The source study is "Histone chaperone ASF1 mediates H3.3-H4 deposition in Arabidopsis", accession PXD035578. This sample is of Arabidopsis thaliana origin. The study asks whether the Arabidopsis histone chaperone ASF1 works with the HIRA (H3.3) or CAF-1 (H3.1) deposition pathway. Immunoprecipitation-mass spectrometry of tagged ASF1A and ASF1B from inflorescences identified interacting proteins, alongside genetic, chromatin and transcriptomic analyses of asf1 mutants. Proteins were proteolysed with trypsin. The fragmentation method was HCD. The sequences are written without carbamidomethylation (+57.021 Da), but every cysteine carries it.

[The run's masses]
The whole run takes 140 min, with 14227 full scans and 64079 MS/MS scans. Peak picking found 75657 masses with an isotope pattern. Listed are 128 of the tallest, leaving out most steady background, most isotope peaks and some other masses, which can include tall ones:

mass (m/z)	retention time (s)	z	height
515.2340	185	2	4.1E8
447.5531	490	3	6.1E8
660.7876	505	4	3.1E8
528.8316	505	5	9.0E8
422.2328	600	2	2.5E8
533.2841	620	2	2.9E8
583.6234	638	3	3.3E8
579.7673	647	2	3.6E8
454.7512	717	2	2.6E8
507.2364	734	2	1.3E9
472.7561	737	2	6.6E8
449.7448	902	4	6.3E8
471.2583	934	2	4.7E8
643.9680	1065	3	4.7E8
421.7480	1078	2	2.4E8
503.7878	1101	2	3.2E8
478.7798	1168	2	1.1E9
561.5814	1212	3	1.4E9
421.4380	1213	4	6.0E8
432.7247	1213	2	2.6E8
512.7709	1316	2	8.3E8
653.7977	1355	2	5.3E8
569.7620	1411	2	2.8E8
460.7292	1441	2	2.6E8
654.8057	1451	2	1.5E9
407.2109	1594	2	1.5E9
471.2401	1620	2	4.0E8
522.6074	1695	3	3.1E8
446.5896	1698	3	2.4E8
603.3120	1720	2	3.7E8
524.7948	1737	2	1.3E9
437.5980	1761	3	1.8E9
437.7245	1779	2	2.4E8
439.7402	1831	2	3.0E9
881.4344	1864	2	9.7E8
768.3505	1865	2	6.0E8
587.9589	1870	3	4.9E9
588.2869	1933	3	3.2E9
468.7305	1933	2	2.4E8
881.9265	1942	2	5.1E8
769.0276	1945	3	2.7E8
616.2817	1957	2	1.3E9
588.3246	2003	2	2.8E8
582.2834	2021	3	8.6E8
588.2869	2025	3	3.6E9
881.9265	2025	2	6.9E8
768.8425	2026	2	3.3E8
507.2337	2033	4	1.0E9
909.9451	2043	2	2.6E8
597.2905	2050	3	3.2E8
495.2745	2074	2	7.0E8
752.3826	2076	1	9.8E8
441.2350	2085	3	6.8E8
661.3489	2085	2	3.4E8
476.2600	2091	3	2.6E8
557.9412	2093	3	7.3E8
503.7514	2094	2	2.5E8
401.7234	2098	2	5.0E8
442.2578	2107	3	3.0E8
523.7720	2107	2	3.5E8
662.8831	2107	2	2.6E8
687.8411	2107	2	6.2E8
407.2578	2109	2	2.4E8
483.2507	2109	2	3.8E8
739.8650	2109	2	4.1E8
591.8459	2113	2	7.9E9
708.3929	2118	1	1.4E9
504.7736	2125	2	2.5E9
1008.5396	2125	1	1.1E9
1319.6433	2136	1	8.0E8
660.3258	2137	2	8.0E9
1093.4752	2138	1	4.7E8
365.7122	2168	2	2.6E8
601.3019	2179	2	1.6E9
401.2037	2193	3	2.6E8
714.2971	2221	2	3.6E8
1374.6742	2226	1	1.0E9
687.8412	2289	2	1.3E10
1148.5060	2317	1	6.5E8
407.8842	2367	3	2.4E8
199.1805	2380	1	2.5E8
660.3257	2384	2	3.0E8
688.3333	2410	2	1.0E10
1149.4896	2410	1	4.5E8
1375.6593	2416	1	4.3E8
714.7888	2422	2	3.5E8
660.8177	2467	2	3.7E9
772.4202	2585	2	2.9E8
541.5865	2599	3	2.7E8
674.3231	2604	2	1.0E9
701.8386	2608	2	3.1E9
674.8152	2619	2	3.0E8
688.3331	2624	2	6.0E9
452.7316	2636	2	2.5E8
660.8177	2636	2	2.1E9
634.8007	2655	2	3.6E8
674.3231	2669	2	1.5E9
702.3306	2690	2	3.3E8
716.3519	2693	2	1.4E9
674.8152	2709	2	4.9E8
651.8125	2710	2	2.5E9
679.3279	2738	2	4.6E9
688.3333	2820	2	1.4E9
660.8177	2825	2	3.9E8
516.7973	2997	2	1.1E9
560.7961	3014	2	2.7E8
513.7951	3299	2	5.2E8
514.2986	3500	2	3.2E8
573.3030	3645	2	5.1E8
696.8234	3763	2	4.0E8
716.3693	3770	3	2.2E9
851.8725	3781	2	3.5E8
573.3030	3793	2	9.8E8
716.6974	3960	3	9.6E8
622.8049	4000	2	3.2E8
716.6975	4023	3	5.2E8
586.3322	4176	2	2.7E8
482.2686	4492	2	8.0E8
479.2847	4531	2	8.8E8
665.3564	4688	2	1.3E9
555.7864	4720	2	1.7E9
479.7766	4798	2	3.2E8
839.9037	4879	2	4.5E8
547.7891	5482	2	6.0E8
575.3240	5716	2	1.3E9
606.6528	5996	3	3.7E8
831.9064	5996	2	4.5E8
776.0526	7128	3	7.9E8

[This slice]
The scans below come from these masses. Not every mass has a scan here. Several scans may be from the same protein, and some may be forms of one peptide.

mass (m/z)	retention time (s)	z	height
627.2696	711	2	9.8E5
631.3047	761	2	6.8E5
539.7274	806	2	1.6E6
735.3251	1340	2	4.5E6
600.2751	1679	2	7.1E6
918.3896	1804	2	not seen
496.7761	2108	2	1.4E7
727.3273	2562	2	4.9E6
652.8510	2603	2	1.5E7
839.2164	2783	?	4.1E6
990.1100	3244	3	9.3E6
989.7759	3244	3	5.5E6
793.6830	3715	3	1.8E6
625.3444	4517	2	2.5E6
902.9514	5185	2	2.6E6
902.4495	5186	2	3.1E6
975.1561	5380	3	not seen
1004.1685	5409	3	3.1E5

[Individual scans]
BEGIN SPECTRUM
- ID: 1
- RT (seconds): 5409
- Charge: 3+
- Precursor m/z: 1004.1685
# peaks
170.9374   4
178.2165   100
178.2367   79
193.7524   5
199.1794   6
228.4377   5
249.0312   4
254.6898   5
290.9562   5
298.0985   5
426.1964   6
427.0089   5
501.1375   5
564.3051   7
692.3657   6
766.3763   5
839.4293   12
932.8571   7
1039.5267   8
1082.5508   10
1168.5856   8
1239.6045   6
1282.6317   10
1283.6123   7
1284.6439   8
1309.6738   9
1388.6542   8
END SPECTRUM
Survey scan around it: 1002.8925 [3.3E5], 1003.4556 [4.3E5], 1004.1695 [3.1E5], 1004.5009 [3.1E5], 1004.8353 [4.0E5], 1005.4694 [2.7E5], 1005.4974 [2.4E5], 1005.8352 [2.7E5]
Plausible peptides: {"SKVDTVEQLDGTDVQINETVFQTQSTK": 0.90}
What each peak is:
- y5, 564.31
- y6, 692.37
- y7, 839.43
- y9, 1039.53
- y10, 1168.59
- y11, 1282.63
- b13, 1388.65

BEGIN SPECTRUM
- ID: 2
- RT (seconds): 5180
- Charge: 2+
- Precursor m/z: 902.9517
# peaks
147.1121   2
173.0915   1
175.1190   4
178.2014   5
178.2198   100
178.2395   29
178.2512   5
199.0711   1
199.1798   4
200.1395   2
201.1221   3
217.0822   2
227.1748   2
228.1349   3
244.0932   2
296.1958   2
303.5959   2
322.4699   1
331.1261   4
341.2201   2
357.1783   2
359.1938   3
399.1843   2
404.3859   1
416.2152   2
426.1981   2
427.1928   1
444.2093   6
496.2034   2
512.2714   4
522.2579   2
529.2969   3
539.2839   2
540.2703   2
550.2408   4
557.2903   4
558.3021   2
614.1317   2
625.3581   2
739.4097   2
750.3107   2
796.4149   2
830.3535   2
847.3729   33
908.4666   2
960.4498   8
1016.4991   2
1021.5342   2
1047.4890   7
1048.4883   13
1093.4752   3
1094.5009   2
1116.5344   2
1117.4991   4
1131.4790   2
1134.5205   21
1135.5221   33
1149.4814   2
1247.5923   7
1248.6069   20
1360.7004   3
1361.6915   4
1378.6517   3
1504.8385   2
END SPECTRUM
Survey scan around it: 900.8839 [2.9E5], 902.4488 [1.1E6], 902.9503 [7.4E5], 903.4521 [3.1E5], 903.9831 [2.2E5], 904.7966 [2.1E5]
Plausible peptides: {"LSENLLSSLPAESCQR picked at isotope +1": 0.99}
What each peak is:
- y1, 175.12
- y4, 550.24
- y6, 750.31
- y7, 847.37
- y8, 960.45
- y9, 1047.49
- y10, 1134.52
- y11, 1247.59
- y12, 1360.70
- b2, 201.12
- b4, 444.21
- b5, 557.29
- y7-17, 830.35
- y10-17, 1117.50
- b4-18, 426.20
- b5-18, 539.28
- b5-17, 540.27
- b7-18, 739.41
- a4, 416.22
- a5, 529.30
- SEN internal, 331.13
- NLL internal, 341.22
- ENL internal, 357.18
- y9 13C, 1048.49
- y10 13C, 1135.52

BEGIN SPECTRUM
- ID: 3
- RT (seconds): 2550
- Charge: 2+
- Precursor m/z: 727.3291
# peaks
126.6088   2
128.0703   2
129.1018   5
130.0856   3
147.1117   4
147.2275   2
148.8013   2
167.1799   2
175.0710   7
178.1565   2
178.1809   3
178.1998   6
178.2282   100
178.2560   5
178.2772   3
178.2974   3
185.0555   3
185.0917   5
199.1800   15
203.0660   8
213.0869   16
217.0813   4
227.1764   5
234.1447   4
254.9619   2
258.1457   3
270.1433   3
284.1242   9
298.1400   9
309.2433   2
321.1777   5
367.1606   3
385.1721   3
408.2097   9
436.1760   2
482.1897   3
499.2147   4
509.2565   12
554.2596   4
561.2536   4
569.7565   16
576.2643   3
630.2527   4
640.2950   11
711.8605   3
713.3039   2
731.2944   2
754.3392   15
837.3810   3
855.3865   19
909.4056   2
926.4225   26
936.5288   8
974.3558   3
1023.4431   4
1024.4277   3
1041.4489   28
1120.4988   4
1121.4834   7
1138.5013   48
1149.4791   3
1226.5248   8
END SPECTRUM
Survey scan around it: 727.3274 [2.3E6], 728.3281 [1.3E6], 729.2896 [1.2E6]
Plausible peptides: {"DSLPDATNMTSSSK": 0.99}
What each peak is:
- y1, 147.11
- y2, 234.14
- y3, 321.18
- y4, 408.21
- y5, 509.26
- y6, 640.30
- y7, 754.34
- y8, 855.39
- y9, 926.42
- y10, 1041.45
- y11, 1138.50
- y11^2+, 569.76
- b2, 203.07
- y1-18, 129.10
- y1-17, 130.09
- y8-18, 837.38
- y9-17, 909.41
- y10-18, 1023.44
- y10-17, 1024.43
- y11-18, 1120.50
- y11-17, 1121.48
- b2-18, 185.06
- b3-18, 298.14
- a2, 175.07
- PD-28 internal, 185.09
- PD internal, 213.09
- PDA internal, 284.12
- PDAT internal, 385.17
- PDATN internal, 499.21
- PDATNM internal, 630.25

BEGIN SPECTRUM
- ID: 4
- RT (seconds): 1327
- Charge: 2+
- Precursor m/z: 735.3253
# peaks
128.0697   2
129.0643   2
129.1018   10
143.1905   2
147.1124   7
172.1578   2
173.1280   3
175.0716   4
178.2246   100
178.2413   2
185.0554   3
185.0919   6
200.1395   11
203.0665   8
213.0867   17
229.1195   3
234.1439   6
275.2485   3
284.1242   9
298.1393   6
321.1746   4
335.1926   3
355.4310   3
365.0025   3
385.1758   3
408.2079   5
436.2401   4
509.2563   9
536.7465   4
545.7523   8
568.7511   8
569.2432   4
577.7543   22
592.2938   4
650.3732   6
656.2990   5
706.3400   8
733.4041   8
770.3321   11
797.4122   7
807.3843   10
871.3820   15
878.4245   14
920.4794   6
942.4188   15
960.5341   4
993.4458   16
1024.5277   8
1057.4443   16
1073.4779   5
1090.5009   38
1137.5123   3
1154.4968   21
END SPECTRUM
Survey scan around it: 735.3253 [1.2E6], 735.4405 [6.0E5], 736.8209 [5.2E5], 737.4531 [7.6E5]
Relative to scan 3, this peptide measures about 15.99 Da heavier. Shared peaks include that scan's b2, y1, y2, y3, y4 and y5. Moved by the same mass: scan 3's y7 to 770.33, y8 to 871.38, y9 to 942.42, y10 to 1057.44, y11 to 1154.50.
Plausible peptides: {"DSLPDATNM[Oxidation]TSSSK": 0.99}
What each peak is:
- y1, 147.11
- y2, 234.14
- y3, 321.17
- y4, 408.21
- y5, 509.26
- y7, 770.33
- y8, 871.38
- y9, 942.42
- y10, 1057.44
- y11, 1154.50
- y11^2+, 577.75
- b2, 203.07
- y1-18, 129.10
- y6-64, 592.29
- y7-64, 706.34
- y8-64, 807.38
- y9-64, 878.42
- y10-64, 993.45
- y11-64, 1090.50
- y11-64^2+, 545.75
- y11-18^2+, 568.75
- y11-17^2+, 569.24
- b2-18, 185.06
- b3-18, 298.14
- a2, 175.07
- PDA internal, 284.12

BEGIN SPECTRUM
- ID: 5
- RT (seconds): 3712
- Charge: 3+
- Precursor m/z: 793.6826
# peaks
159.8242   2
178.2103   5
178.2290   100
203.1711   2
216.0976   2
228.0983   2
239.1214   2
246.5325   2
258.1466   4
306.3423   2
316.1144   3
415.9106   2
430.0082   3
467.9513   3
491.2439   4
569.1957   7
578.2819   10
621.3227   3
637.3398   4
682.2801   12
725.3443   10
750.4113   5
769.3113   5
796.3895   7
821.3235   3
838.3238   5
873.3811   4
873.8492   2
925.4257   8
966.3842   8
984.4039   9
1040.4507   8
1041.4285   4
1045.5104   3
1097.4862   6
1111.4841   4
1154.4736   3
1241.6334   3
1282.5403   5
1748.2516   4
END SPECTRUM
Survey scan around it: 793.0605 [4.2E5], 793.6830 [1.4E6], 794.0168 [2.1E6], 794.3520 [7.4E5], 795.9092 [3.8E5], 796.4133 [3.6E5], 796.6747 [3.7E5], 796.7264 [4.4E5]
Plausible peptides: {"DNDSHISSQIGNADEAFSSQEK": 0.99}
What each peak is:
- y4, 491.24
- y5, 578.28
- y6, 725.34
- y7, 796.39
- y8, 925.43
- y9, 1040.45
- y10, 1111.48
- y12, 1282.54
- b5, 569.20
- b6, 682.28
- b7, 769.31
- b9, 984.40
- b10, 1097.49
- y2-18, 258.15
- b8-18, 838.32
- b9-18, 966.38
- ADE internal, 316.11

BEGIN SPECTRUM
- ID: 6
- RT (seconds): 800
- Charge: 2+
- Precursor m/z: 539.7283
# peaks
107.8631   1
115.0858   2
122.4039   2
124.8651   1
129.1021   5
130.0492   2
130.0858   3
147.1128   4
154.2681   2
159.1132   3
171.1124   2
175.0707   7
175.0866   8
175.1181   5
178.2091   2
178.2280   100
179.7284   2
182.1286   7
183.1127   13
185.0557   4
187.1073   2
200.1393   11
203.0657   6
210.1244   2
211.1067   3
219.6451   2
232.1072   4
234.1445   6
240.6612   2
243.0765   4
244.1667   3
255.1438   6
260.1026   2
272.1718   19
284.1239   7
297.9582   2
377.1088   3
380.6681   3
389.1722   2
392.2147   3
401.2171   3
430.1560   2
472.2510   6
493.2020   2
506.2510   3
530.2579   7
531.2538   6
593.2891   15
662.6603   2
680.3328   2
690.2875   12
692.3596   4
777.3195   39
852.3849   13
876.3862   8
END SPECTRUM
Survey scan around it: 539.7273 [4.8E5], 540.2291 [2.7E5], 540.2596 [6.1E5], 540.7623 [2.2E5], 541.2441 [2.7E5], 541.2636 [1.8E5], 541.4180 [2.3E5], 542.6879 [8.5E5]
Plausible peptides: {"DSVSCEEPR": 0.99}
What each peak is:
- y1, 175.12
- y2, 272.17
- y3, 401.22
- y4, 530.26
- y5, 690.29
- y6, 777.32
- y7, 876.39
- b2, 203.07
- b4, 389.17
- y2-17, 255.14
- b2-18, 185.06
- b3-18, 284.12
- a2, 175.07

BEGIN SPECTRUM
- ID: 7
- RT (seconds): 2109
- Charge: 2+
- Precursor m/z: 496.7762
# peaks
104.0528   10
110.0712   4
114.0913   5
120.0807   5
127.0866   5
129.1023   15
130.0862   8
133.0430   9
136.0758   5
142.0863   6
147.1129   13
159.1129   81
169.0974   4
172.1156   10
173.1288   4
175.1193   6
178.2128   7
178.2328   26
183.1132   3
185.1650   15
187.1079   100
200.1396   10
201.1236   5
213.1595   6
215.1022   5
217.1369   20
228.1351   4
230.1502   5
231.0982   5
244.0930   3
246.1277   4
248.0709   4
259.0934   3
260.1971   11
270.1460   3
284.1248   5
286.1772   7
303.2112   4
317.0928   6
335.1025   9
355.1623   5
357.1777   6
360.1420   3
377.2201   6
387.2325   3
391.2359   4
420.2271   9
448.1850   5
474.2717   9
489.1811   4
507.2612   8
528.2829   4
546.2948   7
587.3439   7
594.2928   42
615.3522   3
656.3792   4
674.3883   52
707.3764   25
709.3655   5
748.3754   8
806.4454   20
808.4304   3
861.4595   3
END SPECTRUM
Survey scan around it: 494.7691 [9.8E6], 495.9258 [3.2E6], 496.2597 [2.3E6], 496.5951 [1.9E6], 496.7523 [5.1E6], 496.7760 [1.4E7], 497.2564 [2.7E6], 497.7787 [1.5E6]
Plausible peptides: {"SVVISSCLK": 0.99}
What each peak is:
- y1, 147.11
- y2, 260.20
- y3, 420.23
- y4, 507.26
- y5, 594.29
- y6, 707.38
- y7, 806.45
- b2, 187.11
- b3, 286.18
- y1-18, 129.10
- y1-17, 130.09
- b2-18, 169.10
- a2, 159.11
- IS-28 internal, 173.13
- IS-18 internal, 183.11
- VI-28 internal, 185.17
- IS internal, 201.12
- VI internal, 213.16
- SC internal, 248.07
- SSC-18 internal, 317.09
- SSC internal, 335.10
- ISSC internal, 448.19
- imm C(cam), 133.04

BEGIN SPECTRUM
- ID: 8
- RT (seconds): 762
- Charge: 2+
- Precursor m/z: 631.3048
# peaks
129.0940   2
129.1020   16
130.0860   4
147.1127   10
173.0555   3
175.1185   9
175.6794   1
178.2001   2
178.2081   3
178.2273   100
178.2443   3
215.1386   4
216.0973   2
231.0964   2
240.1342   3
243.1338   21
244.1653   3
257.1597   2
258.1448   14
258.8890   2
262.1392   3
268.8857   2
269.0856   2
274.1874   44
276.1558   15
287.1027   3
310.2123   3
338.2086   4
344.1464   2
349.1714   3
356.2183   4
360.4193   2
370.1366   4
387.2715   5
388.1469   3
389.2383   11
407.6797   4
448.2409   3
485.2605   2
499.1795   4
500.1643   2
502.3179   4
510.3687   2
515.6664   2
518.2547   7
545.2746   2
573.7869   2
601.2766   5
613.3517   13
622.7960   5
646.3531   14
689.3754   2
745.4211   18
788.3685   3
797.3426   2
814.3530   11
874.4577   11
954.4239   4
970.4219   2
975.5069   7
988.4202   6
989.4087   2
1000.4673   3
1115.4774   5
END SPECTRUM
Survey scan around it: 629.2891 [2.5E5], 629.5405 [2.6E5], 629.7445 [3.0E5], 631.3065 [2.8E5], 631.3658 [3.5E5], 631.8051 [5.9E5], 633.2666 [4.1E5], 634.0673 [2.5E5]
Plausible peptides: {"DGNTEVKEDVR": 0.99}
What each peak is:
- y1, 175.12
- y2, 274.19
- y4, 518.25
- y5, 646.35
- y6, 745.42
- y7, 874.46
- y8, 975.51
- y9^2+, 545.27
- y10^2+, 573.79
- b2, 173.06
- b3, 287.10
- b4, 388.15
- b9, 988.42
- y2-17, 257.16
- b3-18, 269.09
- b4-18, 370.14
- b5-18, 499.18
- b5-17, 500.16
- b9-18, 970.42
- p-17^2+, 622.80
- EDV internal, 344.15

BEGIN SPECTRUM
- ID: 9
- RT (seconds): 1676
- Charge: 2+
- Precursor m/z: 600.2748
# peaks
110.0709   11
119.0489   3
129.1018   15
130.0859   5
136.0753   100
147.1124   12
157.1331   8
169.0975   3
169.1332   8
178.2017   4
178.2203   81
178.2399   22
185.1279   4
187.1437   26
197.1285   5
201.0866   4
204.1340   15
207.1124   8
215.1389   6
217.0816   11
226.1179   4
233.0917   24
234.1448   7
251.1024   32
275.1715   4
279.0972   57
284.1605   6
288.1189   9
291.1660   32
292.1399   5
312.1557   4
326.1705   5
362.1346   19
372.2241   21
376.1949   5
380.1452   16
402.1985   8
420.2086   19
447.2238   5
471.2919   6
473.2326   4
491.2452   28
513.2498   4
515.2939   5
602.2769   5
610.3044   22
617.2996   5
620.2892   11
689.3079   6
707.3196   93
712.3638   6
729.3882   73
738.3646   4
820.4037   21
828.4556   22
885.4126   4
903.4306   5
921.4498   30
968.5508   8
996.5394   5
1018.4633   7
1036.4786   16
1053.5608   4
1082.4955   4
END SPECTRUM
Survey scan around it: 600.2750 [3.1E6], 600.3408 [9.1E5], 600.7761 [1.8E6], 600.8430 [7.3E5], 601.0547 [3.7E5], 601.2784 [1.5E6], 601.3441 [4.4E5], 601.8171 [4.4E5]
Plausible peptides: {"YDTISEAEGSK": 0.99}
What each peak is:
- y1, 147.11
- y2, 234.14
- y3, 291.17
- y4, 420.21
- y5, 491.25
- y6, 620.29
- y7, 707.32
- y8, 820.40
- y9, 921.45
- y10, 1036.48
- b2, 279.10
- b3, 380.15
- y1-18, 129.10
- y1-17, 130.09
- y4-18, 402.20
- y5-18, 473.23
- y6-18, 602.28
- y7-18, 689.31
- y10-18, 1018.46
- b3-18, 362.13
- a2, 251.10
- TI-28 internal, 187.14
- TI-18 internal, 197.13
- EA internal, 201.09
- TI internal, 215.14
- DT internal, 217.08
- SEA internal, 288.12
- imm Y, 136.08
Likely co-fragmented peptide: RTGSIVDVPAGK/2 at m/z 600.34, with y2 204.13, y3 275.17, y4 372.22, y5 471.29, b5 515.29, b7 729.39, b8 828.46, b10 996.54, b11 1053.56

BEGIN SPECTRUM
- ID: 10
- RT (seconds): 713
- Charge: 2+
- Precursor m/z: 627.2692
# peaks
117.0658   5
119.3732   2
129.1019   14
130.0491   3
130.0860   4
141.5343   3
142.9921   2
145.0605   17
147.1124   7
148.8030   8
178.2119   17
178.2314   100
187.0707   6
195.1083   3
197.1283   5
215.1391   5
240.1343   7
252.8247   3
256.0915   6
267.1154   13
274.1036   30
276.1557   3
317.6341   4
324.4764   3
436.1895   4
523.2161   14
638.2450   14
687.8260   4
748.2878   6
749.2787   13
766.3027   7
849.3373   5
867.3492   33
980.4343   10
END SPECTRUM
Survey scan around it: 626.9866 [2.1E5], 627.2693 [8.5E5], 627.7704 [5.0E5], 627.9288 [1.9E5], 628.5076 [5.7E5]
Plausible peptides: {"SGELTQDSCEK": 0.99}
What each peak is:
- y1, 147.11
- y2, 276.16
- y3, 436.19
- y4, 523.22
- y5, 638.25
- y6, 766.30
- y7, 867.35
- y8, 980.43
- b2, 145.06
- b3, 274.10
- y1-18, 129.10
- y1-17, 130.09
- y6-18, 748.29
- y6-17, 749.28
- y7-18, 849.34
- b3-18, 256.09
- a2, 117.07
- GE internal, 187.07
- LT-18 internal, 197.13
- LT internal, 215.14

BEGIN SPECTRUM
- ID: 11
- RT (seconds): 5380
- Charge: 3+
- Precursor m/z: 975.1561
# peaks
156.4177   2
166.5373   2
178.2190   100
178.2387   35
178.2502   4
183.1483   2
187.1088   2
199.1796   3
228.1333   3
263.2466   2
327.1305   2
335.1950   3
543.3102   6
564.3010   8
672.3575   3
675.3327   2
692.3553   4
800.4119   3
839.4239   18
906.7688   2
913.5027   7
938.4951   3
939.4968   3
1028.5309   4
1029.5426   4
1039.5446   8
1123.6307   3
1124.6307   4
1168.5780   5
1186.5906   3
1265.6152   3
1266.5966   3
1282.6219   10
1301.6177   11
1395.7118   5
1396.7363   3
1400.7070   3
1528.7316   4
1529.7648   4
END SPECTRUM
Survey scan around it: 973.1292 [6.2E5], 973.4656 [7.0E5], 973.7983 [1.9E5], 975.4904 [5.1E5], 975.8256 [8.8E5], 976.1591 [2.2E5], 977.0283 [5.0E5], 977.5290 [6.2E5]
Compared with scan 1, this peptide measures about 87.04 Da lighter. Shared peaks include scan 1's y5, y6, y7, y9, y10 and y11. Moved by the same mass: scan 1's b13 to 1301.62 (b12 here).
Plausible peptides: {"KVDTVEQLDGTDVQINETVFQTQSTK": 0.99}
What each peak is:
- y3, 335.20
- y5, 564.30
- y6, 692.36
- y7, 839.42
- y8, 938.50
- y9, 1039.54
- y10, 1168.58
- y11, 1282.62
- y12, 1395.71
- b5, 543.31
- b6, 672.36
- b7, 800.41
- b8, 913.50
- b9, 1028.53
- b11, 1186.59
- b12, 1301.62
- b13, 1400.71
- b14, 1528.73
- y6-17, 675.33
- y11-17, 1265.62
- y8 13C, 939.50
- b9 13C, 1029.54

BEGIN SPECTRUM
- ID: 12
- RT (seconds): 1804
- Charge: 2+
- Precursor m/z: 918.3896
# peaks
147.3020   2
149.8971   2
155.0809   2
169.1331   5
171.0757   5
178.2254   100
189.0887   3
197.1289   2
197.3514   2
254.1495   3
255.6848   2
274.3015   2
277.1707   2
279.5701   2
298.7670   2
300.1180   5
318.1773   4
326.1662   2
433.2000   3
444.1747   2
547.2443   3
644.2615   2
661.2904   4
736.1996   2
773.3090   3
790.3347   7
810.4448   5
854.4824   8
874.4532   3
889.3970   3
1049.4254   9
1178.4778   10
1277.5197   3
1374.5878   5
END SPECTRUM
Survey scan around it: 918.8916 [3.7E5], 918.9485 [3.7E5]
Plausible peptides: {"STESGPVECVENNDGNK": 0.99}
What each peak is:
- y3, 318.18
- y4, 433.20
- y5, 547.24
- y6, 661.29
- y7, 790.33
- y8, 889.40
- y9, 1049.43
- y10, 1178.48
- y11, 1277.52
- y12, 1374.59
- b2, 189.09
- y6-17, 644.26
- y7-17, 773.31
- b2-18, 171.08
- b3-18, 300.12
- b5-18, 444.17
- GPV internal, 254.15

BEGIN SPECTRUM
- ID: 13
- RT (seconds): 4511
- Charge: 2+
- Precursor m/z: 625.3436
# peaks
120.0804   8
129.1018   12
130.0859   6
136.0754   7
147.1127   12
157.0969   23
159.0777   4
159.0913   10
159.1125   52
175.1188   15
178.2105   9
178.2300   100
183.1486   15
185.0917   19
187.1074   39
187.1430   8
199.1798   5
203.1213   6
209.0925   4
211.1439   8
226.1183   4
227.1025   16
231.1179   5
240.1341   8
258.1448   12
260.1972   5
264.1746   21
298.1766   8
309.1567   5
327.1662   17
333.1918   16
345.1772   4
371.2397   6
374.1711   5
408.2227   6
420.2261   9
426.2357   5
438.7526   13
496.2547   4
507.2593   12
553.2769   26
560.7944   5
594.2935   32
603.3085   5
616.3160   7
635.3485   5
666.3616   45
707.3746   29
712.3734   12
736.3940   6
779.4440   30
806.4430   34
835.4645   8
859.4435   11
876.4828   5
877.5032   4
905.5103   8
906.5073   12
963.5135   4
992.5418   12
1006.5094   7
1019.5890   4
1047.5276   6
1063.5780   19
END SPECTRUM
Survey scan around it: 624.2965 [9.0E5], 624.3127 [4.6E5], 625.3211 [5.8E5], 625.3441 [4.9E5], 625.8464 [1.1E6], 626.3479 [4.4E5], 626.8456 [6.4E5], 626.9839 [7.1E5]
Relative to scan 7, this peptide measures about 257.13 Da heavier. The peaks in common include that scan's b2, y1, y2, y3, y4, y5, y6 and y7.
Plausible peptides: {"SVASVVISSCLK": 0.99}
What each peak is:
- y1, 147.11
- y2, 260.20
- y3, 420.23
- y4, 507.26
- y5, 594.29
- y6, 707.37
- y7, 806.44
- y8, 905.51
- y9, 992.54
- y10, 1063.58
- b2, 187.11
- b3, 258.14
- b4, 345.18
- y1-18, 129.10
- y1-17, 130.09
- b3-18, 240.13
- b4-18, 327.17
- b5-18, 426.24
- a2, 159.11

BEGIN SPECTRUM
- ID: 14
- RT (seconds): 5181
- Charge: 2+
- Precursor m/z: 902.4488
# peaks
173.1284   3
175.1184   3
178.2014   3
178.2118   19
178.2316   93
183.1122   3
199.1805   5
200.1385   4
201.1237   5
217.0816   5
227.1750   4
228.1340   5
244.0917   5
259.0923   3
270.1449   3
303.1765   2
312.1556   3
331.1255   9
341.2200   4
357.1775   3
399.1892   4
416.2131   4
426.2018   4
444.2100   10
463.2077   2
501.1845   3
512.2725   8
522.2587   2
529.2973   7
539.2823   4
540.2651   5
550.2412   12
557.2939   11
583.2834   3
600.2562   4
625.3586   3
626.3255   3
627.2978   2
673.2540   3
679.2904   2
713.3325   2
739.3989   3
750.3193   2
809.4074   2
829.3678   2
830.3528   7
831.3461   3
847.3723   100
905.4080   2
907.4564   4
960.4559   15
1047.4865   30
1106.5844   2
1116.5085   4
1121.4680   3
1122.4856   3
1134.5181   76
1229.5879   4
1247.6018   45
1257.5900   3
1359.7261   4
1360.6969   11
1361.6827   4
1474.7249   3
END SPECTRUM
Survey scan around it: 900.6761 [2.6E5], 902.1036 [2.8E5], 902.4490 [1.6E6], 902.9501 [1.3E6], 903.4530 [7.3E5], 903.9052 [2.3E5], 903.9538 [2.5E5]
Plausible peptides: {"LSENLLSSLPAESCQR": 0.99}
What each peak is:
- y1, 175.12
- y2, 303.18
- y3, 463.21
- y4, 550.24
- y5, 679.29
- y6, 750.32
- y7, 847.37
- y8, 960.46
- y9, 1047.49
- y10, 1134.52
- y11, 1247.60
- y12, 1360.70
- y13, 1474.72
- b2, 201.12
- b4, 444.21
- b5, 557.29
- y7-18, 829.37
- y7-17, 830.35
- y10-18, 1116.51
- y11-18, 1229.59
- b2-18, 183.11
- b3-18, 312.16
- b4-18, 426.20
- b5-18, 539.28
- b5-17, 540.27
- b7-18, 739.40
- a2, 173.13
- a4, 416.21
- a5, 529.30
- LL-28 internal, 199.18
- NL-28 internal, 200.14
- SE internal, 217.08
- LL internal, 227.18
- NL internal, 228.13
- EN internal, 244.09
- SEN internal, 331.13
- NLL internal, 341.22
- ENL internal, 357.18

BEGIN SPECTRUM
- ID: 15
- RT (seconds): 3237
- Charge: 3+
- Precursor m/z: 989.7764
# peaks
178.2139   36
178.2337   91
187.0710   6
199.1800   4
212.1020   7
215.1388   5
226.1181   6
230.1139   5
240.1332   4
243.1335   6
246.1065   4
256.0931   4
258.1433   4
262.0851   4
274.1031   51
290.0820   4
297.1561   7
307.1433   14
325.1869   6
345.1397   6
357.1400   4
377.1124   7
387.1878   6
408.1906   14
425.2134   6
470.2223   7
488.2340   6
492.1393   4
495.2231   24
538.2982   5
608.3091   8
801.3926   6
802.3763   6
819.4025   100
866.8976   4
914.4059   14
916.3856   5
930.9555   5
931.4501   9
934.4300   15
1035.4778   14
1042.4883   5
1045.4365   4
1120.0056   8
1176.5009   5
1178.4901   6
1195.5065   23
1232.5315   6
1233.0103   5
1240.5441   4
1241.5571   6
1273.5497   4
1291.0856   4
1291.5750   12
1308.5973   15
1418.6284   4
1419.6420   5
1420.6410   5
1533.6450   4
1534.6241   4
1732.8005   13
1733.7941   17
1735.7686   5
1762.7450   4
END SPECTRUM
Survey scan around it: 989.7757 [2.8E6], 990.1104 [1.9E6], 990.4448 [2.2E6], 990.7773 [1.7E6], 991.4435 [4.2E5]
Plausible peptides: {"SGELTQDSCEKPGAAQICTDPNLSTCK": 0.99}
What each peak is:
- y2, 307.14
- y3, 408.19
- y4, 495.22
- y5, 608.31
- y7, 819.40
- y8, 934.43
- y9, 1035.48
- y10, 1195.51
- y11, 1308.60
- y16, 1732.80
- y16^2+, 866.90
- y17^2+, 930.96
- y22^2+, 1240.54
- b3, 274.10
- b4, 387.19
- b5, 488.23
- y7-18, 801.39
- y7-17, 802.38
- y10-17, 1178.49
- y11-17, 1291.58
- y12-18, 1418.63
- b3-18, 256.09
- b5-18, 470.22
- a3, 246.11
- GE internal, 187.07
- PN internal, 212.10
- LT internal, 215.14
- PGA internal, 226.12
- TQ internal, 230.11
- EK-18 internal, 240.13
- EL internal, 243.13
- EK internal, 258.14
- CT internal, 262.09
- CE internal, 290.08
- PGAA internal, 297.16
- PNL internal, 325.19
- TQD internal, 345.14
- SCE internal, 377.11
- PGAAQ internal, 425.21
- DSCE internal, 492.14
- PGAAQI internal, 538.30
- y17^2+ 13C, 931.45
- y12-18 13C, 1419.64
- y12-18 13C2, 1420.64
- y16 13C, 1733.79

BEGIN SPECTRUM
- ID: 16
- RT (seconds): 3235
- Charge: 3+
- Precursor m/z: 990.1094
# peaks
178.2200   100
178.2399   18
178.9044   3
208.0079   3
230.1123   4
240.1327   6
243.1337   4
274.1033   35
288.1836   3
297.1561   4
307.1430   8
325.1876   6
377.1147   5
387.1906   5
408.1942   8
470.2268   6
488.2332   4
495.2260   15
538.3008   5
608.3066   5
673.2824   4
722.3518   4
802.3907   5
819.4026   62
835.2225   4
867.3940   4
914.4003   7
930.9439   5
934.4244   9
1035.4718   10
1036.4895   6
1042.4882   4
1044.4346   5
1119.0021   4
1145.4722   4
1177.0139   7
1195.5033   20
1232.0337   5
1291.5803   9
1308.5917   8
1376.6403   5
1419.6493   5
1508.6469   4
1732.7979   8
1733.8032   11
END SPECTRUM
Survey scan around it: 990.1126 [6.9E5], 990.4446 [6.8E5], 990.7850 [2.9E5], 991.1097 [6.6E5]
Plausible peptides: {"SGELTQDSCEKPGAAQICTDPNLSTCK picked at isotope +1": 0.98}
What each peak is:
- y2, 307.14
- y3, 408.19
- y4, 495.23
- y5, 608.31
- y6, 722.35
- y7, 819.40
- y8, 934.42
- y9, 1035.47
- y10, 1195.50
- y11, 1308.59
- y16, 1732.80
- y17^2+, 930.94
- y20^2+, 1119.00
- b3, 274.10
- b4, 387.19
- b5, 488.23
- y7-17, 802.39
- y11-17, 1291.58
- y12-17, 1419.65
- y22-17^2+, 1232.03
- b5-18, 470.23
- TQ internal, 230.11
- EL internal, 243.13
- PGAA internal, 297.16
- PNL internal, 325.19
- SCE internal, 377.11
- PGAAQI internal, 538.30
- y16 13C, 1733.80

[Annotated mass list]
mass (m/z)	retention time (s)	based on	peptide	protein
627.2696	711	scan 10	SGELTQDSCEK	F20B18.300
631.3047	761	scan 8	DGNTEVKEDVR	F20B18.300
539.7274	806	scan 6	DSVSCEEPR	F20B18.300
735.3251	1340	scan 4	DSLPDATNM[Oxidation]TSSSK	F20B18.300
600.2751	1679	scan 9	YDTISEAEGSK	F20B18.300
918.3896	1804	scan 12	STESGPVECVENNDGNK	F20B18.300
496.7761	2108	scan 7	SVVISSCLK	F20B18.300
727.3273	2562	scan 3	DSLPDATNMTSSSK	F20B18.300
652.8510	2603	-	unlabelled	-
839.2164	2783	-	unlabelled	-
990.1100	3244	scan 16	SGELTQDSCEKPGAAQICTDPNLSTCK picked at isotope +1	F20B18.300
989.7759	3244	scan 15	SGELTQDSCEKPGAAQICTDPNLSTCK	F20B18.300
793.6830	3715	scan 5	DNDSHISSQIGNADEAFSSQEK	F20B18.300
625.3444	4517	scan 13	SVASVVISSCLK	F20B18.300
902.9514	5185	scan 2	LSENLLSSLPAESCQR picked at isotope +1	F20B18.300
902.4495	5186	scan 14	LSENLLSSLPAESCQR	F20B18.300
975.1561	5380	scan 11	KVDTVEQLDGTDVQINETVFQTQSTK	F20B18.300
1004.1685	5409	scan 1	SKVDTVEQLDGTDVQINETVFQTQSTK	F20B18.300

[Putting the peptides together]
- Scans 1, 2, 3, 4, 5, 6, 7, 8, 9, 10, 11, 12, 13, 14, 15 and 16: 13 peptides of Uncharacterized protein AT4g26190 (F20B18.300, Q9SZJ0). These scans cover residues 48-69, 85-109, 184-224, 284-310, 335-351, 354-364, 368-378 and 386-397 of its 1067 residues.